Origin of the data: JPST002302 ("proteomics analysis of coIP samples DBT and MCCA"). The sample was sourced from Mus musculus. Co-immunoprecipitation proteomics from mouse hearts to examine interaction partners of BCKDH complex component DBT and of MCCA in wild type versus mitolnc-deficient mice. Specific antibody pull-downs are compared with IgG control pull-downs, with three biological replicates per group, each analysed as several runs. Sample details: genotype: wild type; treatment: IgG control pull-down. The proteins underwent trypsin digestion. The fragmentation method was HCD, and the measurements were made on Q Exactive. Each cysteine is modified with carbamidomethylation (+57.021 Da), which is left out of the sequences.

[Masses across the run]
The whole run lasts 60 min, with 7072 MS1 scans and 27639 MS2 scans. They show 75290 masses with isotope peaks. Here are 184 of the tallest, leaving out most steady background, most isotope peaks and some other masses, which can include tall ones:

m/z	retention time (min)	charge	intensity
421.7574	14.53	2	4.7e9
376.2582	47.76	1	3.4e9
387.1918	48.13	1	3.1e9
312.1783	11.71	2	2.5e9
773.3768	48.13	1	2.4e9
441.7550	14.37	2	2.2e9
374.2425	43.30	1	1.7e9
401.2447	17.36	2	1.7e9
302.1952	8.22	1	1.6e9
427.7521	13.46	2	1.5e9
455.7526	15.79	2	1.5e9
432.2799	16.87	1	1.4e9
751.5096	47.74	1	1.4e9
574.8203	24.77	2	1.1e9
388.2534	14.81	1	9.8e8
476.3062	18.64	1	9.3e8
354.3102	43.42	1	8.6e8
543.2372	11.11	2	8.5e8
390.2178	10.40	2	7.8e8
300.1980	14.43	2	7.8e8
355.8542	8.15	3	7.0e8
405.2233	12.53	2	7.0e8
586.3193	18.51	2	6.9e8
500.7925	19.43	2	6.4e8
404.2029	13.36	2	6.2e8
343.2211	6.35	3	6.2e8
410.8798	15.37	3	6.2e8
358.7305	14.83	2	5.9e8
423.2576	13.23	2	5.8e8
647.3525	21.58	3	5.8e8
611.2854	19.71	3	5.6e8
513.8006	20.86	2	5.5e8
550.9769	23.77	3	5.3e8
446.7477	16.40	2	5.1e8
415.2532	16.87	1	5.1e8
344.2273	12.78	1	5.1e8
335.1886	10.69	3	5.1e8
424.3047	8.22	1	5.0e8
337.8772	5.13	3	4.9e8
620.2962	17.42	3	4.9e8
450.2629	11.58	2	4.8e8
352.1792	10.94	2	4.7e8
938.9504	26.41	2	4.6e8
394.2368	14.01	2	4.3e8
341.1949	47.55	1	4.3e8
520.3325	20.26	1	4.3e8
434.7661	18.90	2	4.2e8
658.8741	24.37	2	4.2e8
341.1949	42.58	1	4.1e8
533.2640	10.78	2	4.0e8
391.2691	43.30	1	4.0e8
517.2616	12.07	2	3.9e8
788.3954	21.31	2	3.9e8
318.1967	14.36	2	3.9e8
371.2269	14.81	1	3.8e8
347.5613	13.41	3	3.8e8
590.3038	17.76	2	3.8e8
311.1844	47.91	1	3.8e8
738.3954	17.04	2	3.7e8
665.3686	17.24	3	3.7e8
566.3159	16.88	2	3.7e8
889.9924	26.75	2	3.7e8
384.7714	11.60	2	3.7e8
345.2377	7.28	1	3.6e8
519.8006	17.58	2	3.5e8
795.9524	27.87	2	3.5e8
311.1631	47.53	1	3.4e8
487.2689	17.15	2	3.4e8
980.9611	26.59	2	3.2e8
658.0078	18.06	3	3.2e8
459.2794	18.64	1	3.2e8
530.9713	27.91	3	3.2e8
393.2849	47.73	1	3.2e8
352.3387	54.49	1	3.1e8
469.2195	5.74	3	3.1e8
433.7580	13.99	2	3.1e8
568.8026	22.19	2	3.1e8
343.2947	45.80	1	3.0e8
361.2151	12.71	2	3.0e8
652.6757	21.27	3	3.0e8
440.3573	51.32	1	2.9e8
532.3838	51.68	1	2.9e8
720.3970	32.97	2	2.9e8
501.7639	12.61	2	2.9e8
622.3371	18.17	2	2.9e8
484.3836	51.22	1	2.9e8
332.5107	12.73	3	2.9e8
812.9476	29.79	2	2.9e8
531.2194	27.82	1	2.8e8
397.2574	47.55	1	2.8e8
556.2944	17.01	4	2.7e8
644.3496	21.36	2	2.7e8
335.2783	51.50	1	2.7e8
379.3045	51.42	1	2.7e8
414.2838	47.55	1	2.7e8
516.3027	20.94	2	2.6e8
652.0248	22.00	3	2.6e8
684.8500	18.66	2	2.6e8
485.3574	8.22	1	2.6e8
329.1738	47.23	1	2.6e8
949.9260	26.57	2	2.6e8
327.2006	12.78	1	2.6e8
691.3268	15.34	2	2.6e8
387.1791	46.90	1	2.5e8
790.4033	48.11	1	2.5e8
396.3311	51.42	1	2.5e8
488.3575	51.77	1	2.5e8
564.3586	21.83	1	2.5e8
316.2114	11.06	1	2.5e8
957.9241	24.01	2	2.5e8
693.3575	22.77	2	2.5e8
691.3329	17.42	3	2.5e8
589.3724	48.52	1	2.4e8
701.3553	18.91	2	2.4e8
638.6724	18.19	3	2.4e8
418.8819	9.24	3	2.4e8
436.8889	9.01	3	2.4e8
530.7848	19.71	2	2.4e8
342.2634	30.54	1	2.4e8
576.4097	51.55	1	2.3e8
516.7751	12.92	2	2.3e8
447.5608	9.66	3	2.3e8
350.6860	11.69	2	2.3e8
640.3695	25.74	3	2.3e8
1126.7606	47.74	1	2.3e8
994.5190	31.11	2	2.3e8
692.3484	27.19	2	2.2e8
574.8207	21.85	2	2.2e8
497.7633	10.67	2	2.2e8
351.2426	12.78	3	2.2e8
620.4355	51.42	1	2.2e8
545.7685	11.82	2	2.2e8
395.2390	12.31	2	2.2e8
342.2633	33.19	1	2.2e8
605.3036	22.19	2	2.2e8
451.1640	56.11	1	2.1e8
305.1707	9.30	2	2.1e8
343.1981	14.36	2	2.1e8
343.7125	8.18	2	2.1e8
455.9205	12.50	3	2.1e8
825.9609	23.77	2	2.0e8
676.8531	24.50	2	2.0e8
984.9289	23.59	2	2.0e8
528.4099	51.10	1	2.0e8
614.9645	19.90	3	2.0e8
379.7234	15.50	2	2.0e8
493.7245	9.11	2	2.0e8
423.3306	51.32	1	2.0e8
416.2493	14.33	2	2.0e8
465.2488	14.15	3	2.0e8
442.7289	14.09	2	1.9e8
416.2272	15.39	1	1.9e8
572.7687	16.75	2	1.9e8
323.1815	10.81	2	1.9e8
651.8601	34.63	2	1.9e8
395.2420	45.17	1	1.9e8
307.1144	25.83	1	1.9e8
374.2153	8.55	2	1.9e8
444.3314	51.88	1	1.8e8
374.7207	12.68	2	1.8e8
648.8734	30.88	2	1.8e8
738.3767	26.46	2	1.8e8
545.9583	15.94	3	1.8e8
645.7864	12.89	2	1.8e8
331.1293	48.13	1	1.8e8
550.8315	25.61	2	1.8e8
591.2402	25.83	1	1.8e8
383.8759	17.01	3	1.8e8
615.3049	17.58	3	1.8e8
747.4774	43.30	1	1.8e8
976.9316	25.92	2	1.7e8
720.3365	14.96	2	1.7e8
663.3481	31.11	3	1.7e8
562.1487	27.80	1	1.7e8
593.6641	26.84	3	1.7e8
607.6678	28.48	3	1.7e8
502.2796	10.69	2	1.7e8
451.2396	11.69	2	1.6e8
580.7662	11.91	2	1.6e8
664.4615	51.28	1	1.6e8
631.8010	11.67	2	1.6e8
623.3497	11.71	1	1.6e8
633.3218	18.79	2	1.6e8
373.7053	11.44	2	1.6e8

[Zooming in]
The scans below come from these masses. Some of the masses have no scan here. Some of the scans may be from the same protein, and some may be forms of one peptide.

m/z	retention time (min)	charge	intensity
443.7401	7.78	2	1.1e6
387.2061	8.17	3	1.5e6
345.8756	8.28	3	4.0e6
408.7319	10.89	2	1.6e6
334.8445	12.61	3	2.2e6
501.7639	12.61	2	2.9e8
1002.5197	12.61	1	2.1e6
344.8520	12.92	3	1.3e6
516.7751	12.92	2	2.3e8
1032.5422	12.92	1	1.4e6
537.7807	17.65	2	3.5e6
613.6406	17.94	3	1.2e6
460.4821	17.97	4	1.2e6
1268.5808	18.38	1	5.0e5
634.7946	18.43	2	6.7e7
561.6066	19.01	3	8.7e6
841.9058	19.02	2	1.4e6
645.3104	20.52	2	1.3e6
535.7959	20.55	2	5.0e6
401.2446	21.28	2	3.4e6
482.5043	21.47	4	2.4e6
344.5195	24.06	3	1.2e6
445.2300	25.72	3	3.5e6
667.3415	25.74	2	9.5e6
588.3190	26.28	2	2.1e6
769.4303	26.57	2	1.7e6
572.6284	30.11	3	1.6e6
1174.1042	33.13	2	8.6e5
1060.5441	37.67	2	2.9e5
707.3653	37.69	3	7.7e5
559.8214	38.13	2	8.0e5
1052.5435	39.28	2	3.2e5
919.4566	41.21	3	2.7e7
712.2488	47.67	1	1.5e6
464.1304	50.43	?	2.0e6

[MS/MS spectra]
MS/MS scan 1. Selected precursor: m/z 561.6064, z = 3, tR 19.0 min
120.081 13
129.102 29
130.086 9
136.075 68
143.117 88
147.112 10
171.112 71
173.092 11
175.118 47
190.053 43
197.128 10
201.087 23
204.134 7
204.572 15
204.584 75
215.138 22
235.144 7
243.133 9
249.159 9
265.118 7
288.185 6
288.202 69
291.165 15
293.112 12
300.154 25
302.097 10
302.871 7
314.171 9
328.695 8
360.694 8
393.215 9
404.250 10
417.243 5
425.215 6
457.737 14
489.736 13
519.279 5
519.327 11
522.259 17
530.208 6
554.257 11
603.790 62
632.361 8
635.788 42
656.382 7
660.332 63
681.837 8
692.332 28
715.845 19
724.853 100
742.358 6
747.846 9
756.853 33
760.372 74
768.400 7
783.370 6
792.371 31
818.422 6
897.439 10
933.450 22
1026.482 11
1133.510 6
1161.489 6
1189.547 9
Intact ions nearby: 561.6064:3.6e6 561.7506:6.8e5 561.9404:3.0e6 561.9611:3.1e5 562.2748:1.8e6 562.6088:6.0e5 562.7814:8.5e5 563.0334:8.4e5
Peak labels: 136.08 -> imm Y | 143.12 -> a2 | 171.11 -> b2 | 175.12 -> y1 | 288.20 -> y2 | 300.15 -> b3 | 314.17 -> AEL internal | 328.70 -> y5-64^2 | 360.69 -> y5^2 | 393.22 -> y6-64^2 | 417.24 -> y3 | 425.22 -> y6^2 | 457.74 -> y7-64^2 | 489.74 -> y7^2 | 522.26 -> y8-64^2 | 554.26 -> y8^2 | 603.79 -> y9-64^2 | 635.79 -> y9^2 | 656.38 -> y5-64 | 660.33 -> y10-64^2 | 692.33 -> y10^2 | 724.85 -> y11-64^2 | 747.85 -> y11-18^2 | 756.85 -> y11^2 | 760.37 -> y12-64^2 | 783.37 -> y12-18^2 | 792.37 -> y12^2
Best match: VAELYEEEM[Oxidation]RELR
Certainty: secure, 99%
Protein: Desmin (Des, P31001)

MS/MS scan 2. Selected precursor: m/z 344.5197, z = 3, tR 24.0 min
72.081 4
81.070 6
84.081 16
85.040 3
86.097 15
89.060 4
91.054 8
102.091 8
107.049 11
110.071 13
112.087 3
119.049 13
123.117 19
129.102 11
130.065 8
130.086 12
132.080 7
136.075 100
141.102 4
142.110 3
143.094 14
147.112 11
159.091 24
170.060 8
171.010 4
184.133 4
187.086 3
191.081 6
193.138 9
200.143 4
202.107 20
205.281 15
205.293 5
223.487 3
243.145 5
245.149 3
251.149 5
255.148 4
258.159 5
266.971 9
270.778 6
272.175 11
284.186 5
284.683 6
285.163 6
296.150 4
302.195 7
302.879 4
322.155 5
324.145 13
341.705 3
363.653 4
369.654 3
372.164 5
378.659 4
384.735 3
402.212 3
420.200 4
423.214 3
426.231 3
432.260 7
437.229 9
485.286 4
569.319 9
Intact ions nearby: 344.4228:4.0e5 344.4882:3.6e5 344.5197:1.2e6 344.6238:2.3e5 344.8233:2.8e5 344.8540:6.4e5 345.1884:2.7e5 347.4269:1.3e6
Peak labels: 72.08 -> imm V | 84.08 -> imm K-17 | 86.10 -> imm L/I | 110.07 -> imm H | 129.10 -> y1-18 | 130.09 -> y1-17 | 136.08 -> imm Y | 147.11 -> y1 | 159.09 -> imm W | 285.16 -> y4^2 | 322.16 -> a2 | 341.71 -> y5^2 | 423.21 -> HWV internal | 426.23 -> y6-17^2 | 432.26 -> y3 | 437.23 -> WIH internal | 569.32 -> y4
Best match: YWIHWVK
Certainty: uncertain, 60%
Close rivals: something else [uncertain, 40%]
Protein: Igh protein (Igh, Q6PF95), if the peptide is right

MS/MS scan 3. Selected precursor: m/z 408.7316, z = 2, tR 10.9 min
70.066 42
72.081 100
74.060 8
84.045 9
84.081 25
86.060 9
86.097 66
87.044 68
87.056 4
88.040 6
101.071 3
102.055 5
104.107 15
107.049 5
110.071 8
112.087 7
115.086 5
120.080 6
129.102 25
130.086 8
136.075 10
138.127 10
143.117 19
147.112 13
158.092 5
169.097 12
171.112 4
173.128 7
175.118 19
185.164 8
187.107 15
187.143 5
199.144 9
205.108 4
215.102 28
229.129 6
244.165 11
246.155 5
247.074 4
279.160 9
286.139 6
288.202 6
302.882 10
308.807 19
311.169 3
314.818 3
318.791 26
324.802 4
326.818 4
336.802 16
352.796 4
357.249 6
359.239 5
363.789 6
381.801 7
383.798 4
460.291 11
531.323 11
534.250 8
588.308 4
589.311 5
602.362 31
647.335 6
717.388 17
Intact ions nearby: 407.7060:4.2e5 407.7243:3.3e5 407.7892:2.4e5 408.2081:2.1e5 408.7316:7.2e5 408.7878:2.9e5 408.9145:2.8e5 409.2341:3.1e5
Peak labels: 72.08 -> imm V | 74.06 -> imm T | 86.10 -> imm L/I | 88.04 -> imm D | 112.09 -> imm R-17 | 158.09 -> y1-17 | 175.12 -> y1 | 187.11 -> a2 | 215.10 -> b2 | 229.13 -> y2-17 | 246.16 -> y2 | 286.14 -> b3 | 359.24 -> y3 | 460.29 -> y4 | 531.32 -> y5 | 602.36 -> y6 | 717.39 -> y7
Best match: VDAATLAR
Certainty: secure, 99%
Protein: Desmin (Des, P31001)

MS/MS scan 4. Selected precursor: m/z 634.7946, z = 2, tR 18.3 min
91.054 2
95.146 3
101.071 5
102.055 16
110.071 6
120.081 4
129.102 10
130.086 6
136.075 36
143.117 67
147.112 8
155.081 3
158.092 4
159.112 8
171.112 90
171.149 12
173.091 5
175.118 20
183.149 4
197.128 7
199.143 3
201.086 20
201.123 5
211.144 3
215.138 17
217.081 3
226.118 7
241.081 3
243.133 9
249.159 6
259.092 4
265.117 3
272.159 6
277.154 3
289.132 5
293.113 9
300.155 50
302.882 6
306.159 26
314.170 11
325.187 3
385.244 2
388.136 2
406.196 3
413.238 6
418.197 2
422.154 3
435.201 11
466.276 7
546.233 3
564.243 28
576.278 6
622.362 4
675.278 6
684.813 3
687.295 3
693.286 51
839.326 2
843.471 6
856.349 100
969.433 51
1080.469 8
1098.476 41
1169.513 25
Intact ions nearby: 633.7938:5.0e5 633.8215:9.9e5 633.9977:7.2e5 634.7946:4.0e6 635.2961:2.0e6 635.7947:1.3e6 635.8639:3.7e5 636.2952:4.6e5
Compared with scan 1, this peptide measures about 414.22 Da lighter. The peaks in common include scan 1's b2, b3 and y1.
Peak labels: 102.06 -> imm E | 136.08 -> imm Y | 143.12 -> a2 | 158.09 -> y1-17 | 171.11 -> b2 | 173.09 -> AE-28 internal | 175.12 -> y1 | 201.09 -> AE internal | 215.14 -> EL-28 internal | 241.08 -> EE-18 internal | 243.13 -> EL internal | 249.16 -> LY-28 internal | 259.09 -> EE internal | 265.12 -> YE-28 internal | 272.16 -> a3 | 277.15 -> LY internal | 289.13 -> y2-17 | 293.11 -> YE internal | 300.16 -> b3 | 306.16 -> y2 | 314.17 -> AEL internal | 385.24 -> a4 | 388.14 -> EEE internal | 406.20 -> ELY internal | 413.24 -> b4 | 422.15 -> YEE internal | 435.20 -> y3 | 546.23 -> y4-18 | 564.24 -> y4 | 675.28 -> y5-18 | 693.29 -> y5 | 839.33 -> y6-17 | 856.35 -> y6 | 969.43 -> y7 | 1080.47 -> y8-18 | 1098.48 -> y8 | 1169.51 -> y9
Best match: VAELYEEEMR
Certainty: secure, 99%
Protein: Desmin (Des, P31001)

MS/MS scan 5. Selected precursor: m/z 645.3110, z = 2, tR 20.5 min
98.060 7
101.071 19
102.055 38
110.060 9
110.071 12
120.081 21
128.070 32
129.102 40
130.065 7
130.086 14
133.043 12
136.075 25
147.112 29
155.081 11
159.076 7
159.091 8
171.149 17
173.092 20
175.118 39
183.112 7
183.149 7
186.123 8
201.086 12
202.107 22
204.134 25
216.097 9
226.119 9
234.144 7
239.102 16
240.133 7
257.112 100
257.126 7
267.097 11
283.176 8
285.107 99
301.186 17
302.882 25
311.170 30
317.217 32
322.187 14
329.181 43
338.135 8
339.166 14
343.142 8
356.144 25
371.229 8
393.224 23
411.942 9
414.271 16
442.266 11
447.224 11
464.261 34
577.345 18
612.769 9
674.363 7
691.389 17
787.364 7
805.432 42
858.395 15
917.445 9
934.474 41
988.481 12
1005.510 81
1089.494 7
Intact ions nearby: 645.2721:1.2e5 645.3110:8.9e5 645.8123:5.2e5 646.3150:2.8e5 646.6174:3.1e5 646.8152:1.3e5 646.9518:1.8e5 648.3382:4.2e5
Peak labels: 102.06 -> imm E | 120.08 -> imm F | 128.07 -> a1 | 173.09 -> EA-28 internal | 175.12 -> y1 | 201.09 -> EA internal | 257.11 -> a2 | 267.10 -> b2-18 | 285.11 -> b2 | 322.19 -> y2 | 338.14 -> b3-18 | 356.14 -> b3 | 393.22 -> y3 | 464.26 -> y4 | 577.35 -> y5 | 674.36 -> y6-17 | 691.39 -> y6 | 805.43 -> y7 | 917.45 -> y8-17 | 934.47 -> y8 | 988.48 -> y9-17 | 1005.51 -> y9
Best match: [Delta:H(2)C(2)]-EEAENNLAAFR
Certainty: probable, 85%
Close rivals: something else [outside chance, 15%]
Protein: Desmin (Des, P31001)

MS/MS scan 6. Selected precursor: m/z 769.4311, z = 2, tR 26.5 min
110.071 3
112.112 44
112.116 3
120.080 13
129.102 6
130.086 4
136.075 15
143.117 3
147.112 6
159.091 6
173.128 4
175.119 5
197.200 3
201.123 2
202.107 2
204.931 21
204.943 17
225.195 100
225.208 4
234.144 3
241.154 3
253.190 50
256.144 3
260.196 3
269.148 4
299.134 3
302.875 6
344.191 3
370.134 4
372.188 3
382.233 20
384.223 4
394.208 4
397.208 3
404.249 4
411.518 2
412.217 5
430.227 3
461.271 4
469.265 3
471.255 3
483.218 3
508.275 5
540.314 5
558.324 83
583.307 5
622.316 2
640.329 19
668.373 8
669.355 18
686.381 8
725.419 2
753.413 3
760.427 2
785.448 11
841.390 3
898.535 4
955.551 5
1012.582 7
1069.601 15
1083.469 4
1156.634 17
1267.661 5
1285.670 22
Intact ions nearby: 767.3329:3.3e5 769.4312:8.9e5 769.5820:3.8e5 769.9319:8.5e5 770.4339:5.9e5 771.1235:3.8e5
Peak labels: 112.11 -> a1 | 129.10 -> y1-18 | 130.09 -> y1-17 | 147.11 -> y1 | 173.13 -> SL-28 internal | 201.12 -> SL internal | 225.20 -> a2 | 253.19 -> b2 | 260.20 -> y2 | 299.13 -> PGGS internal | 382.23 -> b3 | 384.22 -> y8-18^2 | 404.25 -> y4 | 412.22 -> PGGSL internal | 461.27 -> y5 | 469.27 -> b4 | 508.28 -> b5-18 | 540.31 -> y6-18 | 558.32 -> y6 | 583.31 -> b6 | 622.32 -> b7-18 | 640.33 -> b7 | 668.37 -> y7-18 | 669.36 -> y7-17 | 686.38 -> y7 | 725.42 -> a8 | 753.41 -> b8 | 760.43 -> precursor-18^2 | 785.45 -> y8 | 898.54 -> y9 | 955.55 -> y10 | 1012.58 -> y11 | 1069.60 -> y12 | 1156.63 -> y13 | 1267.66 -> y14-18 | 1285.67 -> y14
Best match: [Delta:H(2)C(2)]-LLESGGGLVQPGGSLK
Certainty: probable, 85%
Close rivals: something else [outside chance, 15%]
Protein: Igh protein (Igh, Q4V9Z4)

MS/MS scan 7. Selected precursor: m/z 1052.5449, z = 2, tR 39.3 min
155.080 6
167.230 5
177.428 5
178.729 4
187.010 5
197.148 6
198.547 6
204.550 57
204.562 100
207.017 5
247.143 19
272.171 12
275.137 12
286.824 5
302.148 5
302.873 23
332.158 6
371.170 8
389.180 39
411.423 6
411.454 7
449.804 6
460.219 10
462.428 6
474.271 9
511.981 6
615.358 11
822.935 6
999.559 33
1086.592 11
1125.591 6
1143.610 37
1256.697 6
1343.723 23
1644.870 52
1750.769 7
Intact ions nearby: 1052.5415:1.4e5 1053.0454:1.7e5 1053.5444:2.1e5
Peak labels: 155.08 -> PG internal | 247.14 -> a2 | 272.17 -> y2 | 275.14 -> b2 | 302.15 -> PGF internal | 332.16 -> b3 | 371.17 -> b4-18 | 389.18 -> b4 | 460.22 -> b5 | 615.36 -> y5 | 822.94 -> y16^2 | 999.56 -> y9 | 1086.59 -> y10 | 1125.59 -> y11-18 | 1143.61 -> y11 | 1256.70 -> y12 | 1343.72 -> y13 | 1644.87 -> y16
Best match: [Delta:H(2)C(2)]-TFGGAPGFSLGSPLSSPVFPR
Certainty: probable, 85%
Close rivals: something else [outside chance, 15%]
Protein: Desmin (Des, P31001)

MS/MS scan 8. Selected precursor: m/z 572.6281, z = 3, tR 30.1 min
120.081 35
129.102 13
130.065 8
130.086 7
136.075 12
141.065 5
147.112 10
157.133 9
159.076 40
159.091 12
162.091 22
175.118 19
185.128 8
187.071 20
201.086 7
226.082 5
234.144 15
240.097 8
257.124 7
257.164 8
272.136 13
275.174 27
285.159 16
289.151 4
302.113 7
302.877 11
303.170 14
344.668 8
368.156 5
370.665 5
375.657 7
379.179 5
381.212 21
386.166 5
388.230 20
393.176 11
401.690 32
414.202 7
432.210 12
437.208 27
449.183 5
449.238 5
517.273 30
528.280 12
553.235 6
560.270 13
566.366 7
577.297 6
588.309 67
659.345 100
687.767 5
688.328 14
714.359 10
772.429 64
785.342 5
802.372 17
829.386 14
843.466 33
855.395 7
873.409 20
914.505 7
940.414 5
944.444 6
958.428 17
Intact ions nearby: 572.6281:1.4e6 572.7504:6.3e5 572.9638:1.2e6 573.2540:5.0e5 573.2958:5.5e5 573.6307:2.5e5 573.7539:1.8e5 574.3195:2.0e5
Peak labels: 120.08 -> imm F | 157.13 -> AL-28 internal | 162.09 -> a1 | 175.12 -> y1 | 185.13 -> AL internal | 201.09 -> AE internal | 257.12 -> QQ internal | 272.14 -> y2-17 | 275.17 -> a2 | 285.16 -> b2-18 | 303.17 -> b2 | 368.16 -> EQQ-18 internal | 386.17 -> EQQ internal | 388.23 -> y3 | 414.20 -> b3-18 | 432.21 -> b3 | 449.24 -> y9-17^2 | 517.27 -> y4 | 560.27 -> b4 | 588.31 -> y5 | 659.35 -> y6 | 688.33 -> b5 | 772.43 -> y7 | 785.34 -> b6-17 | 802.37 -> b6 | 843.47 -> y8 | 855.40 -> b7-18 | 873.41 -> b7 | 914.51 -> y9 | 944.44 -> b8
Best match: [Acetyl]-FLEQQNAALAAEVNR
Certainty: uncertain, 50%
Close rivals: something else [uncertain, 50%]
Protein: Desmin (Des, P31001), if the peptide is right

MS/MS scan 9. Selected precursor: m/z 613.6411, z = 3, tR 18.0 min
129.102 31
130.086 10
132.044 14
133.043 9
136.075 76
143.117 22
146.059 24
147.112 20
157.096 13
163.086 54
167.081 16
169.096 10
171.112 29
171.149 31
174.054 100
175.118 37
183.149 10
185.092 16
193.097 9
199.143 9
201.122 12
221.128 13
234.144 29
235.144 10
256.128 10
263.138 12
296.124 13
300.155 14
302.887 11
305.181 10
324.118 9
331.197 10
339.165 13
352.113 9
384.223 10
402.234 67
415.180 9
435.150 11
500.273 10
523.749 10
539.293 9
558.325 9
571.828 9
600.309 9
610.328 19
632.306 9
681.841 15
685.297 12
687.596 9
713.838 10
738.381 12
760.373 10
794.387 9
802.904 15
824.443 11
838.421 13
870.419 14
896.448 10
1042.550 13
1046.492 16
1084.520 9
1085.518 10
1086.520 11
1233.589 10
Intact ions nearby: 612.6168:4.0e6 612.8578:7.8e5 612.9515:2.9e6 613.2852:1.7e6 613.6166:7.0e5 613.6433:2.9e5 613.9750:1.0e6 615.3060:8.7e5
Against scan 1, this peptide measures about 156.10 Da heavier. Recurring here: that scan's b2, b3 and y1. Moved by the same mass, divided by the ion's charge: scan 1's y8^2 to 632.31 (y9^2 here), y9^2 to 713.84 (y10^2 here), y12^2 to 870.42 (y13^2 here).
Peak labels: 136.08 -> imm Y | 143.12 -> a2 | 171.11 -> b2 | 175.12 -> y1 | 300.16 -> b3 | 600.31 -> y9-64^2 | 632.31 -> y9^2 | 681.84 -> y10-64^2 | 713.84 -> y10^2 | 838.42 -> y13-64^2 | 870.42 -> y13^2
Best match: VAELYEEEM[Oxidation]RELRR
Certainty: probable, 90%
Protein: Desmin (Des, P31001)

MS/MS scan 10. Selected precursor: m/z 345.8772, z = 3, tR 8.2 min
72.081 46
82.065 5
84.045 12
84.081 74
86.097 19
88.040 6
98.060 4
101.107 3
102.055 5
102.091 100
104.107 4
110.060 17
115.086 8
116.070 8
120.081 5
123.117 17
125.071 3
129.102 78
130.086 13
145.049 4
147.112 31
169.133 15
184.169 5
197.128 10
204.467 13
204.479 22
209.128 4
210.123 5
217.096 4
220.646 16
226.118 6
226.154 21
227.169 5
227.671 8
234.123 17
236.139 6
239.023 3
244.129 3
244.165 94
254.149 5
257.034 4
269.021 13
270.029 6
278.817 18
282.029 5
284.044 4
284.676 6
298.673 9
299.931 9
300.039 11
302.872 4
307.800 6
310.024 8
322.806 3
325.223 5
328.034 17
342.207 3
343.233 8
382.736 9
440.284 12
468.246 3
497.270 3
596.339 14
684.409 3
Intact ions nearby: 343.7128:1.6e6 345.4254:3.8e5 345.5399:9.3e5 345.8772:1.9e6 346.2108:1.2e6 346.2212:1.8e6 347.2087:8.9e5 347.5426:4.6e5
Peak labels: no ion series assigned
Best match: none found

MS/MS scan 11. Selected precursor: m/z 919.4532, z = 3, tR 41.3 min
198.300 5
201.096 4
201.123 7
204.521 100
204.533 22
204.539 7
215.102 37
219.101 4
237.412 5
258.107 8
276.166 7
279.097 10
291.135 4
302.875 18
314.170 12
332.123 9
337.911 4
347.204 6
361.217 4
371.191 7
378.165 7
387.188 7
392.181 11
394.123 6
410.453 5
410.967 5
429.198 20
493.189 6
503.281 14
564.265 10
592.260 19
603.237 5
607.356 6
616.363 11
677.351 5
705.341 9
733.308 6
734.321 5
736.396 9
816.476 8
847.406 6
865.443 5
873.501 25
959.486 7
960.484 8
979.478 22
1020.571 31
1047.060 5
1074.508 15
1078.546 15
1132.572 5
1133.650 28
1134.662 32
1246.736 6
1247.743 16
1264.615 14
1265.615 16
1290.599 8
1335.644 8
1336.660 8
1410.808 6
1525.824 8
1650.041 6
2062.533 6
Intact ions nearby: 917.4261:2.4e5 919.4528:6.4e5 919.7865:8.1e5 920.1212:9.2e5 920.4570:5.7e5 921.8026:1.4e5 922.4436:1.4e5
Peak labels: 276.17 -> y2 | 347.20 -> y3 | 607.36 -> y5 | 733.31 -> b8 | 736.40 -> y6 | 865.44 -> y7 | 959.49 -> b10 | 960.48 -> b10+i | 979.48 -> y8 | 1074.51 -> b11 | 1078.55 -> y9 | 1132.57 -> y10-17 | 1264.62 -> y11 | 1265.62 -> y11+i | 1290.60 -> b13-18 | 1335.64 -> y12
Best match: APSYGAGELLDFSLADAVNQ[Deamidated]EFLATR
Certainty: probable, 85%
Close rivals: something else [outside chance, 15%]
Protein: Desmin (Des, P31001)

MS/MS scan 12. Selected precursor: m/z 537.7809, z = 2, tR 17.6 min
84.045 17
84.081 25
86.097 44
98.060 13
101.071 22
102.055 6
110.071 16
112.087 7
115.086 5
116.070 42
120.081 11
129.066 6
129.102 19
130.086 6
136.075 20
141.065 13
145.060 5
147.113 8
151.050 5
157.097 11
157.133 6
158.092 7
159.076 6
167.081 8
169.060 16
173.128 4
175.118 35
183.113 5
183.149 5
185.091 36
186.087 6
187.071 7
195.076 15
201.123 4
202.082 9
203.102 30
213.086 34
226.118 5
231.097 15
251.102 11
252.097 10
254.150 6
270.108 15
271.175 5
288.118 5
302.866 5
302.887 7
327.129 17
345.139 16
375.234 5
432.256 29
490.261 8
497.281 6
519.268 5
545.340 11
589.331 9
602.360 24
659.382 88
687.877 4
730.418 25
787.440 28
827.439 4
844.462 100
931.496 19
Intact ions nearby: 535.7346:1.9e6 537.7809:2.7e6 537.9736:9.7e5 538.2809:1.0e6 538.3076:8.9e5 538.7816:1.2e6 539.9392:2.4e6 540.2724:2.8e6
Peak labels: 86.10 -> imm L/I | 101.07 -> GA-28 internal | 112.09 -> imm R-17 | 116.07 -> a1 | 129.07 -> GA internal | 145.06 -> SG internal | 158.09 -> y1-17 | 173.13 -> SL-28 internal | 175.12 -> y1 | 183.11 -> SL-18 internal | 186.09 -> GGA internal | 201.12 -> SL internal | 202.08 -> SGG internal | 203.10 -> a2 | 213.09 -> b2-18 | 231.10 -> b2 | 270.11 -> b3-18 | 271.18 -> y2-17 | 288.12 -> b3 | 327.13 -> b4-18 | 345.14 -> b4 | 375.23 -> y3 | 432.26 -> y4 | 545.34 -> y5 | 602.36 -> y6 | 659.38 -> y7 | 730.42 -> y8 | 787.44 -> y9 | 827.44 -> y10-17 | 844.46 -> y10 | 931.50 -> y11
Best match: [Acetyl]-TSGGAGGLGSLR
Certainty: probable, 85%
Close rivals: something else [outside chance, 15%]
Protein: Desmin (Des, P31001)

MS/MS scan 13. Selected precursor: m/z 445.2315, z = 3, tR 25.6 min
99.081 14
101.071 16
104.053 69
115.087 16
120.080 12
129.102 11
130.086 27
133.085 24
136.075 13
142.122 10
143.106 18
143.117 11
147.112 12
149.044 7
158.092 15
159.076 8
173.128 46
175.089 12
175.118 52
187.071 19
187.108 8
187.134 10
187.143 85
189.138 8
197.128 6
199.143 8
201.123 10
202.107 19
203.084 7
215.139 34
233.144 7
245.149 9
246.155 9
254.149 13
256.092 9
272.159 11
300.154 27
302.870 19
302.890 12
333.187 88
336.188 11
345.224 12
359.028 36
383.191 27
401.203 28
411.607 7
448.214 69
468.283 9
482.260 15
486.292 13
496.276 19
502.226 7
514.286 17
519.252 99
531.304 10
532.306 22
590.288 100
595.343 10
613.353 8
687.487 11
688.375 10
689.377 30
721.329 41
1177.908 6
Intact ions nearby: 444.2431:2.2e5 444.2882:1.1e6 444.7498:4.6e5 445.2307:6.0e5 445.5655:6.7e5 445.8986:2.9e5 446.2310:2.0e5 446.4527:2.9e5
Peak labels: 104.05 -> imm M | 158.09 -> y1-17 | 159.08 -> SA internal | 175.09 -> MA-28 internal | 175.12 -> y1 | 187.07 -> EG internal | 187.14 -> a2 | 197.13 -> b2-18 | 203.08 -> MA internal | 215.14 -> b2 | 246.16 -> y2 | 300.15 -> IEG internal | 333.19 -> y3 | 383.19 -> b4-18 | 401.20 -> b4 | 448.21 -> y4 | 486.29 -> a5 | 496.28 -> b5-18 | 502.23 -> y5-17 | 514.29 -> b5 | 519.25 -> y5 | 590.29 -> y6 | 595.34 -> b6-18 | 613.35 -> b6 | 721.33 -> y7
Best match: TIEGIVMAADSAR
Certainty: secure, 98%
Protein: Sarcalumenin (Srl, Q7TQ48)

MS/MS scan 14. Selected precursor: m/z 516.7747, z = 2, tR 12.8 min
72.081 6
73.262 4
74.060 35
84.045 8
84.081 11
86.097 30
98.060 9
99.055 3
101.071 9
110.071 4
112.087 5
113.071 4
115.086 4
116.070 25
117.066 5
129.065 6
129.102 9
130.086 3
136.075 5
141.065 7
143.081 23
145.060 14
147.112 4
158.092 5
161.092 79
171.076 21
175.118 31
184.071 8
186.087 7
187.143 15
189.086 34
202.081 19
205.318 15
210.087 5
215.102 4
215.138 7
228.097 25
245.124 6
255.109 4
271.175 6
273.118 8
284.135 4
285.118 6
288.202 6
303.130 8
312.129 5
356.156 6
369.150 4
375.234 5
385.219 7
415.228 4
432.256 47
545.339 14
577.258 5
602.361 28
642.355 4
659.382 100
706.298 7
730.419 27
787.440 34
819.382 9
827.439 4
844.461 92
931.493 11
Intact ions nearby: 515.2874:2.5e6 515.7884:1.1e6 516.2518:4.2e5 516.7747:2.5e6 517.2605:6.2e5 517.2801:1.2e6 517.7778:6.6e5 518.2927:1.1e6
Against scan 12, the neutral mass is about 42.01 Da lighter. Shared peaks include scan 12's y4, y5, y6, y7, y8, y9, y10 and y11. Moved by the same mass: that scan's b2 to 189.09, b4 to 303.13.
Peak labels: 74.06 -> a1 | 86.10 -> imm L/I | 101.07 -> GA-28 internal | 112.09 -> imm R-17 | 117.07 -> SG-28 internal | 129.07 -> GA internal | 145.06 -> SG internal | 158.09 -> y1-17 | 161.09 -> a2 | 171.08 -> b2-18 | 175.12 -> y1 | 184.07 -> SGG-18 internal | 186.09 -> GGA internal | 189.09 -> b2 | 202.08 -> SGG internal | 228.10 -> b3-18 | 271.18 -> y2-17 | 273.12 -> SGGA internal | 285.12 -> b4-18 | 288.20 -> y2 | 303.13 -> b4 | 356.16 -> b5-18 | 375.23 -> y3 | 385.22 -> y9-18^2 | 415.23 -> y4-17 | 432.26 -> y4 | 545.34 -> y5 | 602.36 -> y6 | 642.36 -> y7-17 | 659.38 -> y7 | 730.42 -> y8 | 787.44 -> y9 | 827.44 -> y10-17 | 844.46 -> y10 | 931.49 -> y11
Best match: TSGGAGGLGSLR
Certainty: secure, 99%
Protein: Desmin (Des, P31001)

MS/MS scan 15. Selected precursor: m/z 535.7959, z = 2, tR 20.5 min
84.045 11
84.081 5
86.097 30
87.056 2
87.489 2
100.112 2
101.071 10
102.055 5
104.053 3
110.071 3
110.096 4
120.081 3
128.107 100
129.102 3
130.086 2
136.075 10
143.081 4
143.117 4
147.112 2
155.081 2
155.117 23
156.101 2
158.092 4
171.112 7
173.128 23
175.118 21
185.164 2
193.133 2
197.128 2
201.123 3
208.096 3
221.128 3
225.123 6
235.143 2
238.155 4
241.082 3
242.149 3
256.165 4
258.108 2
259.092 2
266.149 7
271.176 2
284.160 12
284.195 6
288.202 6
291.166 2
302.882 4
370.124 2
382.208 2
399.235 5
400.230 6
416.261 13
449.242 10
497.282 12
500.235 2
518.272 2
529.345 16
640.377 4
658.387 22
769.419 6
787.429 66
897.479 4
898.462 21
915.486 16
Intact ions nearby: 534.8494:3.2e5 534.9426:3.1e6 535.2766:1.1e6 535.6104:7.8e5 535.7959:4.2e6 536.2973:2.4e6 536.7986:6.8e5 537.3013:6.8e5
Peak labels: 84.05 -> imm E-18 | 86.10 -> imm L/I | 101.07 -> imm Q | 102.06 -> imm E | 128.11 -> a1 | 156.10 -> b1 | 158.09 -> y1-17 | 175.12 -> y1 | 241.08 -> EE-18 internal | 242.15 -> IQ internal | 256.17 -> a2 | 258.11 -> QE internal | 259.09 -> EE internal | 266.15 -> b2-18 | 271.18 -> y2-17 | 284.16 -> b2 | 288.20 -> y2 | 399.24 -> y3-17 | 416.26 -> y3 | 449.24 -> y7-18^2 | 500.24 -> QEEI internal | 529.35 -> y4 | 640.38 -> y5-18 | 658.39 -> y5 | 769.42 -> y6-18 | 787.43 -> y6 | 897.48 -> y7-18 | 898.46 -> y7-17 | 915.49 -> y7
Best match: [Acetyl]-LQEEIQLR
Certainty: probable, 90%
Protein: Desmin (Des, P31001)

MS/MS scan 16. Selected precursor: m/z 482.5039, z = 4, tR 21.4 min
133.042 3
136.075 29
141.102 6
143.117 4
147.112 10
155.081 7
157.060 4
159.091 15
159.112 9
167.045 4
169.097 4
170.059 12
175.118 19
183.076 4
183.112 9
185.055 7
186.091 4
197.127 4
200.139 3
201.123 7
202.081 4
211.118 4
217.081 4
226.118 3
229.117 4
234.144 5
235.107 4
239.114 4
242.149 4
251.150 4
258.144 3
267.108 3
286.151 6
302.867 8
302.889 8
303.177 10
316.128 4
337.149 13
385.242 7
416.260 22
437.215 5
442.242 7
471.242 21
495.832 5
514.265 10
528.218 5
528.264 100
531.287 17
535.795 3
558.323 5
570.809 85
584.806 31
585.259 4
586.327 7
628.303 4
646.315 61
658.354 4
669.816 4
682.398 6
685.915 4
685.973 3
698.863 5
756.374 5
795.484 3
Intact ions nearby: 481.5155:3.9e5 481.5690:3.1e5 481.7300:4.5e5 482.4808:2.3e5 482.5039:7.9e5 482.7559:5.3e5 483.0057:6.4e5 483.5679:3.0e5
Peak labels: 175.12 -> y1 | 201.12 -> VE-28 internal | 211.12 -> b2-17 | 229.12 -> VE internal | 242.15 -> LQ internal | 286.15 -> y2-17 | 303.18 -> y2 | 416.26 -> y3 | 442.24 -> b4 | 471.24 -> b8^2 | 514.27 -> y4-17 | 528.26 -> b9^2 | 531.29 -> y4 | 584.81 -> b10^2 | 628.30 -> y5-18 | 646.32 -> y5 | 698.86 -> b12^2 | 756.37 -> b13^2
Best match: ARVDVERDNLIDDLQR
Certainty: secure, 99%
Protein: Desmin (Des, P31001)

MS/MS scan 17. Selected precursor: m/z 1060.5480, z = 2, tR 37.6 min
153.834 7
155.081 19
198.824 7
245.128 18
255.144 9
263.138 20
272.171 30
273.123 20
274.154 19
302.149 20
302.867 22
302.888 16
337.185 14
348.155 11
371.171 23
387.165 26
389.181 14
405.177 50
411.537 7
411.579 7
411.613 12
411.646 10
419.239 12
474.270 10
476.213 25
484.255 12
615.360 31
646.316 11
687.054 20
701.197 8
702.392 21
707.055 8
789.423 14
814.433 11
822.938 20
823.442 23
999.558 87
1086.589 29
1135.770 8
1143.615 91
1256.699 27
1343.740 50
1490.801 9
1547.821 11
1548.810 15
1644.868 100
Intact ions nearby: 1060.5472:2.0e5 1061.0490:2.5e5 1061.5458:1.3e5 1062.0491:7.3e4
Relative to scan 7, the neutral mass is about 16.01 Da heavier. Shared peaks include that scan's y5, y9, y10, y11, y12, y13, y16 and y16^2. Moved by the same mass: scan 7's b3 to 348.16, b4 to 405.18, b5 to 476.21.
Peak labels: 155.08 -> PG internal | 245.13 -> FP internal | 255.14 -> y2-17 | 263.14 -> a2 | 272.17 -> y2 | 273.12 -> b2-18 | 302.15 -> PGF internal | 348.16 -> b3 | 387.17 -> b4-18 | 389.18 -> PGFS internal | 405.18 -> b4 | 419.24 -> y3 | 476.21 -> b5 | 615.36 -> y5 | 702.39 -> y6 | 789.42 -> y7 | 814.43 -> y16-17^2 | 822.94 -> y16^2 | 823.44 -> y16^2+i | 999.56 -> y9 | 1086.59 -> y10 | 1143.62 -> y11 | 1256.70 -> y12 | 1343.74 -> y13 | 1490.80 -> y14 | 1547.82 -> y15 | 1644.87 -> y16
Best match: [Acetyl]-TFGGAPGFSLGSPLSSPVFPR
Certainty: probable, 90%
Protein: Desmin (Des, P31001)

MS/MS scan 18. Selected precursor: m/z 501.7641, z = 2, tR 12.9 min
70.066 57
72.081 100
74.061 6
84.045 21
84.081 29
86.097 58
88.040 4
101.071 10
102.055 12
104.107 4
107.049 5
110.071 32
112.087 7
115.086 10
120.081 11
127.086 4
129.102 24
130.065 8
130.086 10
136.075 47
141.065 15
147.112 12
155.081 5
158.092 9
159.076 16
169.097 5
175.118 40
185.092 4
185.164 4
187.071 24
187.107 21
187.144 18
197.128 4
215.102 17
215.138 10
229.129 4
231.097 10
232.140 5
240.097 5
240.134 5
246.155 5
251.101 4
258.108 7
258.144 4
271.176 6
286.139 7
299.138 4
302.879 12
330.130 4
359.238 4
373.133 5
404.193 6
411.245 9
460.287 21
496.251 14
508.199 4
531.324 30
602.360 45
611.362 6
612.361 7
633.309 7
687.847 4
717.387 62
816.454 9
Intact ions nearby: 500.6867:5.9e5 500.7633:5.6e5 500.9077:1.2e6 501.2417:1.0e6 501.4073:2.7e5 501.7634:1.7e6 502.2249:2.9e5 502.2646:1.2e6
Relative to scan 3, the neutral mass is about 186.06 Da heavier. Recurring here: scan 3's y1, y2, y3, y4, y5, y6 and y7.
Peak labels: 72.08 -> imm V | 74.06 -> imm T | 86.10 -> imm L/I | 88.04 -> imm D | 112.09 -> imm R-17 | 158.09 -> y1-17 | 159.08 -> a2 | 175.12 -> y1 | 187.07 -> b2 | 187.11 -> DV-28 internal | 187.14 -> TL-28 internal | 197.13 -> TL-18 internal | 215.10 -> DV internal | 215.14 -> TL internal | 229.13 -> y2-17 | 246.16 -> y2 | 258.11 -> DAA internal | 258.14 -> a3 | 286.14 -> b3 | 330.13 -> DVD internal | 359.24 -> y3 | 460.29 -> y4 | 531.32 -> y5 | 602.36 -> y6 | 717.39 -> y7 | 816.45 -> y8
Best match: ADVDAATLAR
Certainty: secure, 99%
Protein: Desmin (Des, P31001)

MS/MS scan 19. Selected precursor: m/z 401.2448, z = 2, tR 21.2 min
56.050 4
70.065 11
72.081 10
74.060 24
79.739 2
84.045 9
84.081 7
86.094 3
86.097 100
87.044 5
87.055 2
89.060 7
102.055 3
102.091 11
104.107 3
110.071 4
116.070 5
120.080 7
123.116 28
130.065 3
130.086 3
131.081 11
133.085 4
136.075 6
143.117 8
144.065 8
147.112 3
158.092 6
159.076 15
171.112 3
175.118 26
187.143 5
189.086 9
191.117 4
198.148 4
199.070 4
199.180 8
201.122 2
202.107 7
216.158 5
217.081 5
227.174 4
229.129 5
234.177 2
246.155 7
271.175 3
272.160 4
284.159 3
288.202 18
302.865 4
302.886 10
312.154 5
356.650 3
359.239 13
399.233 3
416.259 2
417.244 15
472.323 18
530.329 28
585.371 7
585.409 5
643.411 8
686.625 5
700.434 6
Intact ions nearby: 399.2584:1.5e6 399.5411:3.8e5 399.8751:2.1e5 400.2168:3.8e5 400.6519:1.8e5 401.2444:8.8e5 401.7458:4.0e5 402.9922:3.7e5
Peak labels: 74.06 -> a1 | 84.05 -> imm E-18 | 86.10 -> imm L/I | 102.06 -> imm E | 131.08 -> a2 | 143.12 -> GL-28 internal | 158.09 -> y1-17 | 159.08 -> b2 | 171.11 -> GL internal | 175.12 -> y1 | 199.18 -> LL-28 internal | 227.17 -> LL internal | 271.18 -> y2-17 | 272.16 -> b3 | 288.20 -> y2 | 399.23 -> y3-18 | 417.24 -> y3 | 530.33 -> y4 | 643.41 -> y5 | 700.43 -> y6
Best match: TGLLELR
Certainty: secure, 99%
Protein: Alpha-1-syntrophin (Snta1, Q61234)

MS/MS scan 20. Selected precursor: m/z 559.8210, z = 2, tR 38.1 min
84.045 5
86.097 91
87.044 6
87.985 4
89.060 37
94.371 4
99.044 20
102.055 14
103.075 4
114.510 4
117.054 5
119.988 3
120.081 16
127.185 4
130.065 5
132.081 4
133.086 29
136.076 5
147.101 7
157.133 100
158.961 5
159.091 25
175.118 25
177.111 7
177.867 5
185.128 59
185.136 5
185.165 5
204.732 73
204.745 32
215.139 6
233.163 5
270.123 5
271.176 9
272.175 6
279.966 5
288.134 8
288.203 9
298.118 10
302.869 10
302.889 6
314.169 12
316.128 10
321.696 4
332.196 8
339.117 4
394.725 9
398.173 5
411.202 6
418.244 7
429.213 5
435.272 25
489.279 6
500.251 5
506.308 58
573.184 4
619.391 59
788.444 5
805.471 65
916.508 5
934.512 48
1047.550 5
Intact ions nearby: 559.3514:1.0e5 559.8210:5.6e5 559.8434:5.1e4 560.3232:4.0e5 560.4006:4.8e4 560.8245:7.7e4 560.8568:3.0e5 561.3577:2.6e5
Peak labels: 84.05 -> imm E-18 | 86.10 -> imm L/I | 102.06 -> imm E | 120.08 -> imm F | 157.13 -> a2 | 159.09 -> imm W | 175.12 -> y1 | 185.13 -> b2 | 271.18 -> y2-17 | 288.13 -> EW-28 internal | 288.20 -> y2 | 298.12 -> EW-18 internal | 314.17 -> b3 | 316.13 -> EW internal | 332.20 -> LAF internal | 394.73 -> y6-17^2 | 411.20 -> LEW-18 internal | 418.24 -> y3-17 | 429.21 -> LEW internal | 435.27 -> y3 | 489.28 -> y4-17 | 500.25 -> b4 | 506.31 -> y4 | 619.39 -> y5 | 788.44 -> y6-17 | 805.47 -> y6 | 916.51 -> y7-18 | 934.51 -> y7
Best match: ALEWLAFIR
Certainty: favoured, 75%
Close rivals: something else [outside chance, 25%]

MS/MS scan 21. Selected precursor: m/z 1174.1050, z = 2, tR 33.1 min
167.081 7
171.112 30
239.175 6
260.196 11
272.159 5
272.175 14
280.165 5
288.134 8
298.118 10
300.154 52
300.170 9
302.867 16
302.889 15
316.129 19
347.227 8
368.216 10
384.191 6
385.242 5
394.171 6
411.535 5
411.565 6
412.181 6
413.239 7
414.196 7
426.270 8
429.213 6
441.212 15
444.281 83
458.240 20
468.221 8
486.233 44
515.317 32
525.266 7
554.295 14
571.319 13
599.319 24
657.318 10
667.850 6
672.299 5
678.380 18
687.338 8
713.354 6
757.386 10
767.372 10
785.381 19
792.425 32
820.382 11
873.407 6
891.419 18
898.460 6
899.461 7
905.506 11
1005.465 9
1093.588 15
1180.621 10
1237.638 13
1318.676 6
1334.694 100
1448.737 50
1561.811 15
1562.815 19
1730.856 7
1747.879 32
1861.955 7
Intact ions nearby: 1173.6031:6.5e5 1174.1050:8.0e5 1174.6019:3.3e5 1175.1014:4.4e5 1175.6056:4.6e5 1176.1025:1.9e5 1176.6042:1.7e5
Peak labels: 260.20 -> y2 | 300.15 -> IGE internal | 347.23 -> y3 | 413.24 -> IGEI internal | 414.20 -> GEIN internal | 426.27 -> y4-18 | 429.21 -> b3 | 444.28 -> y4 | 486.23 -> EWIG internal | 515.32 -> y5 | 571.32 -> a5 | 599.32 -> b5 | 678.38 -> y6 | 792.43 -> y7 | 905.51 -> y8 | 1093.59 -> y10 | 1180.62 -> y11 | 1730.86 -> y16-18
Best match: LEWIGEINPDSSTINYAPSLK
Certainty: favoured, 65%
Close rivals: LEWGIEINPDSSTINYAPSLK [outside chance, 25%]
Two adjacent residues could be the other way round.
Protein: Igh protein (Igh, Q4V9Z4), if the peptide is right

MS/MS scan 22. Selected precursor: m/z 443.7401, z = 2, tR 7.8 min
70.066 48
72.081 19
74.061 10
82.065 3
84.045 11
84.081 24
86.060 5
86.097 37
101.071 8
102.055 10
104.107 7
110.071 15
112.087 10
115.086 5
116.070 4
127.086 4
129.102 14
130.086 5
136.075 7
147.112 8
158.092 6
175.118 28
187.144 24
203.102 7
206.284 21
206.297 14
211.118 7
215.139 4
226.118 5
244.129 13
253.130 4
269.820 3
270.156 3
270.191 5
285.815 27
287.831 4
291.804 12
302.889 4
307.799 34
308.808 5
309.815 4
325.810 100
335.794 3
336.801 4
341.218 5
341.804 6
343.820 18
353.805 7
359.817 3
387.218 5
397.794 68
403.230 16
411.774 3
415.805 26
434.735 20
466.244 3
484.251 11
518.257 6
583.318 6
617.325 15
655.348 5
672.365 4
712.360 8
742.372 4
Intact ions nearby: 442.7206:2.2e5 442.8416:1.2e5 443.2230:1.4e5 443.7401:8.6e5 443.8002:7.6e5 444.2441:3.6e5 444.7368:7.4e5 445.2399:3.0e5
Peak labels: 72.08 -> imm V | 84.05 -> imm E-18 | 86.06 -> a1 | 102.06 -> imm E | 112.09 -> imm R-17 | 158.09 -> y1-17 | 175.12 -> y1 | 253.13 -> b2-17 | 270.16 -> b2 | 387.22 -> y6^2 | 403.23 -> y3 | 434.74 -> precursor-18^2 | 466.24 -> b4-18 | 484.25 -> b4 | 518.26 -> y4 | 583.32 -> b5 | 617.33 -> y5 | 712.36 -> b6
Best match: [Acetyl]-ARVDVER
Certainty: favoured, 70%
Close rivals: something else [outside chance, 30%]
Protein: Desmin (Des, P31001), if the peptide is right

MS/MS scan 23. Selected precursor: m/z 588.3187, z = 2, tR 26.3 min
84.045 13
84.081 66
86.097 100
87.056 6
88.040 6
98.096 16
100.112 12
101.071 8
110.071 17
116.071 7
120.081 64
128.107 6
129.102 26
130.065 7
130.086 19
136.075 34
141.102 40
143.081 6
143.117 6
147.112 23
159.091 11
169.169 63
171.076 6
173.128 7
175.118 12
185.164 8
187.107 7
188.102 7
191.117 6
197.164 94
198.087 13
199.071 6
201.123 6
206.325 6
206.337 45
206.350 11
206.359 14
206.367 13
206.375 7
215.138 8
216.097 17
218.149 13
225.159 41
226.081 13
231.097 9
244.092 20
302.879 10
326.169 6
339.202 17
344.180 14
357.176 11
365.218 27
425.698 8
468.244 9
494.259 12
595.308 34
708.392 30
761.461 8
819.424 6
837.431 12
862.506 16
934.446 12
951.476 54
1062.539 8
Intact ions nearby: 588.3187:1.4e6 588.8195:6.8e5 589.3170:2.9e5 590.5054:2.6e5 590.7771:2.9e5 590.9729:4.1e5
Peak labels: 84.05 -> imm Q-17 | 84.08 -> imm K-17 | 86.10 -> imm L/I | 88.04 -> imm D | 101.07 -> imm Q | 129.10 -> y1-18 | 130.09 -> y1-17 | 136.08 -> imm Y | 147.11 -> y1 | 201.12 -> y2-17 | 218.15 -> y2 | 339.20 -> PQL internal | 468.24 -> b4 | 595.31 -> y5 | 708.39 -> y6
Best match: [Acetyl]-SPQLLVYDAK
Certainty: uncertain, 40%
Close rivals: something else [uncertain, 60%]
Protein: Ig kappa chain V-V region MOPC 149 (P01636), if the peptide is right

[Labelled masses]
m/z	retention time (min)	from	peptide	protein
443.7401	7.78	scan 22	[Acetyl]-ARVDVER (uncertain)	Des, if the peptide is right
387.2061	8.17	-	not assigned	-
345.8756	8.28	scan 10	not assigned	-
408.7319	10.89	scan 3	VDAATLAR	Des
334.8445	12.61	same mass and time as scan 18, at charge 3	ADVDAATLAR	Des
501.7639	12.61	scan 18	ADVDAATLAR	Des
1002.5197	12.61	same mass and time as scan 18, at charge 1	ADVDAATLAR	Des
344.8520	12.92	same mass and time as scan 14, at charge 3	TSGGAGGLGSLR	Des
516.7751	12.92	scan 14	TSGGAGGLGSLR	Des
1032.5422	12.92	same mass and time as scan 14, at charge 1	TSGGAGGLGSLR	Des
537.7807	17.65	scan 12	[Acetyl]-TSGGAGGLGSLR	Des
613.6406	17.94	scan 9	VAELYEEEM[Oxidation]RELRR	Des
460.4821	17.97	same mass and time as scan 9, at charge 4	VAELYEEEM[Oxidation]RELRR	Des
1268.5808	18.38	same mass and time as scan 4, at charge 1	VAELYEEEMR	Des
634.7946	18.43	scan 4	VAELYEEEMR	Des
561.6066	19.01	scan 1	VAELYEEEM[Oxidation]RELR	Des
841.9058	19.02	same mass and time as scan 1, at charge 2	VAELYEEEM[Oxidation]RELR	Des
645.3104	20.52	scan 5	[Delta:H(2)C(2)]-EEAENNLAAFR	Des
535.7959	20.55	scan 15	[Acetyl]-LQEEIQLR	Des
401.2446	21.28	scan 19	TGLLELR	Snta1
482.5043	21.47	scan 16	ARVDVERDNLIDDLQR	Des
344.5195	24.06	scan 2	YWIHWVK (uncertain)	Igh, if the peptide is right
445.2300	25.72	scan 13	TIEGIVMAADSAR	Srl
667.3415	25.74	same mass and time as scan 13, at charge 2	TIEGIVMAADSAR	Srl
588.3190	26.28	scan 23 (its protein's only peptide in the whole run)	[Acetyl]-SPQLLVYDAK (only a guess)	Ig kappa chain V-V region MOPC 149 (P01636), if the peptide is right (rests on one peptide)
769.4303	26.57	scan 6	[Delta:H(2)C(2)]-LLESGGGLVQPGGSLK	Igh
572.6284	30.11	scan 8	[Acetyl]-FLEQQNAALAAEVNR (uncertain)	Des, if the peptide is right
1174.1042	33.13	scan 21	LEWIGEINPDSSTINYAPSLK (uncertain)	Igh, if the peptide is right
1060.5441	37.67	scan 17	[Acetyl]-TFGGAPGFSLGSPLSSPVFPR	Des
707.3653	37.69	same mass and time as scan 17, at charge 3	[Acetyl]-TFGGAPGFSLGSPLSSPVFPR	Des
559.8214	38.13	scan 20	ALEWLAFIR (uncertain)	-
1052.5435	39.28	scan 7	[Delta:H(2)C(2)]-TFGGAPGFSLGSPLSSPVFPR	Des
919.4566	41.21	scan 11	APSYGAGELLDFSLADAVNQ[Deamidated]EFLATR	Des
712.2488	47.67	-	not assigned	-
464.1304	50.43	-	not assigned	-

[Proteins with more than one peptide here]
- Scans 1, 3, 4, 5, 7, 9, 11, 12, 14, 15, 16, 17 and 18: 11 peptides of Desmin (Des, P31001). These scans cover residues 17-37, 59-70, 79-104, 150-163, 173-188 and 193-221 of its 469 residues. Scans 8 and 22 may belong here too.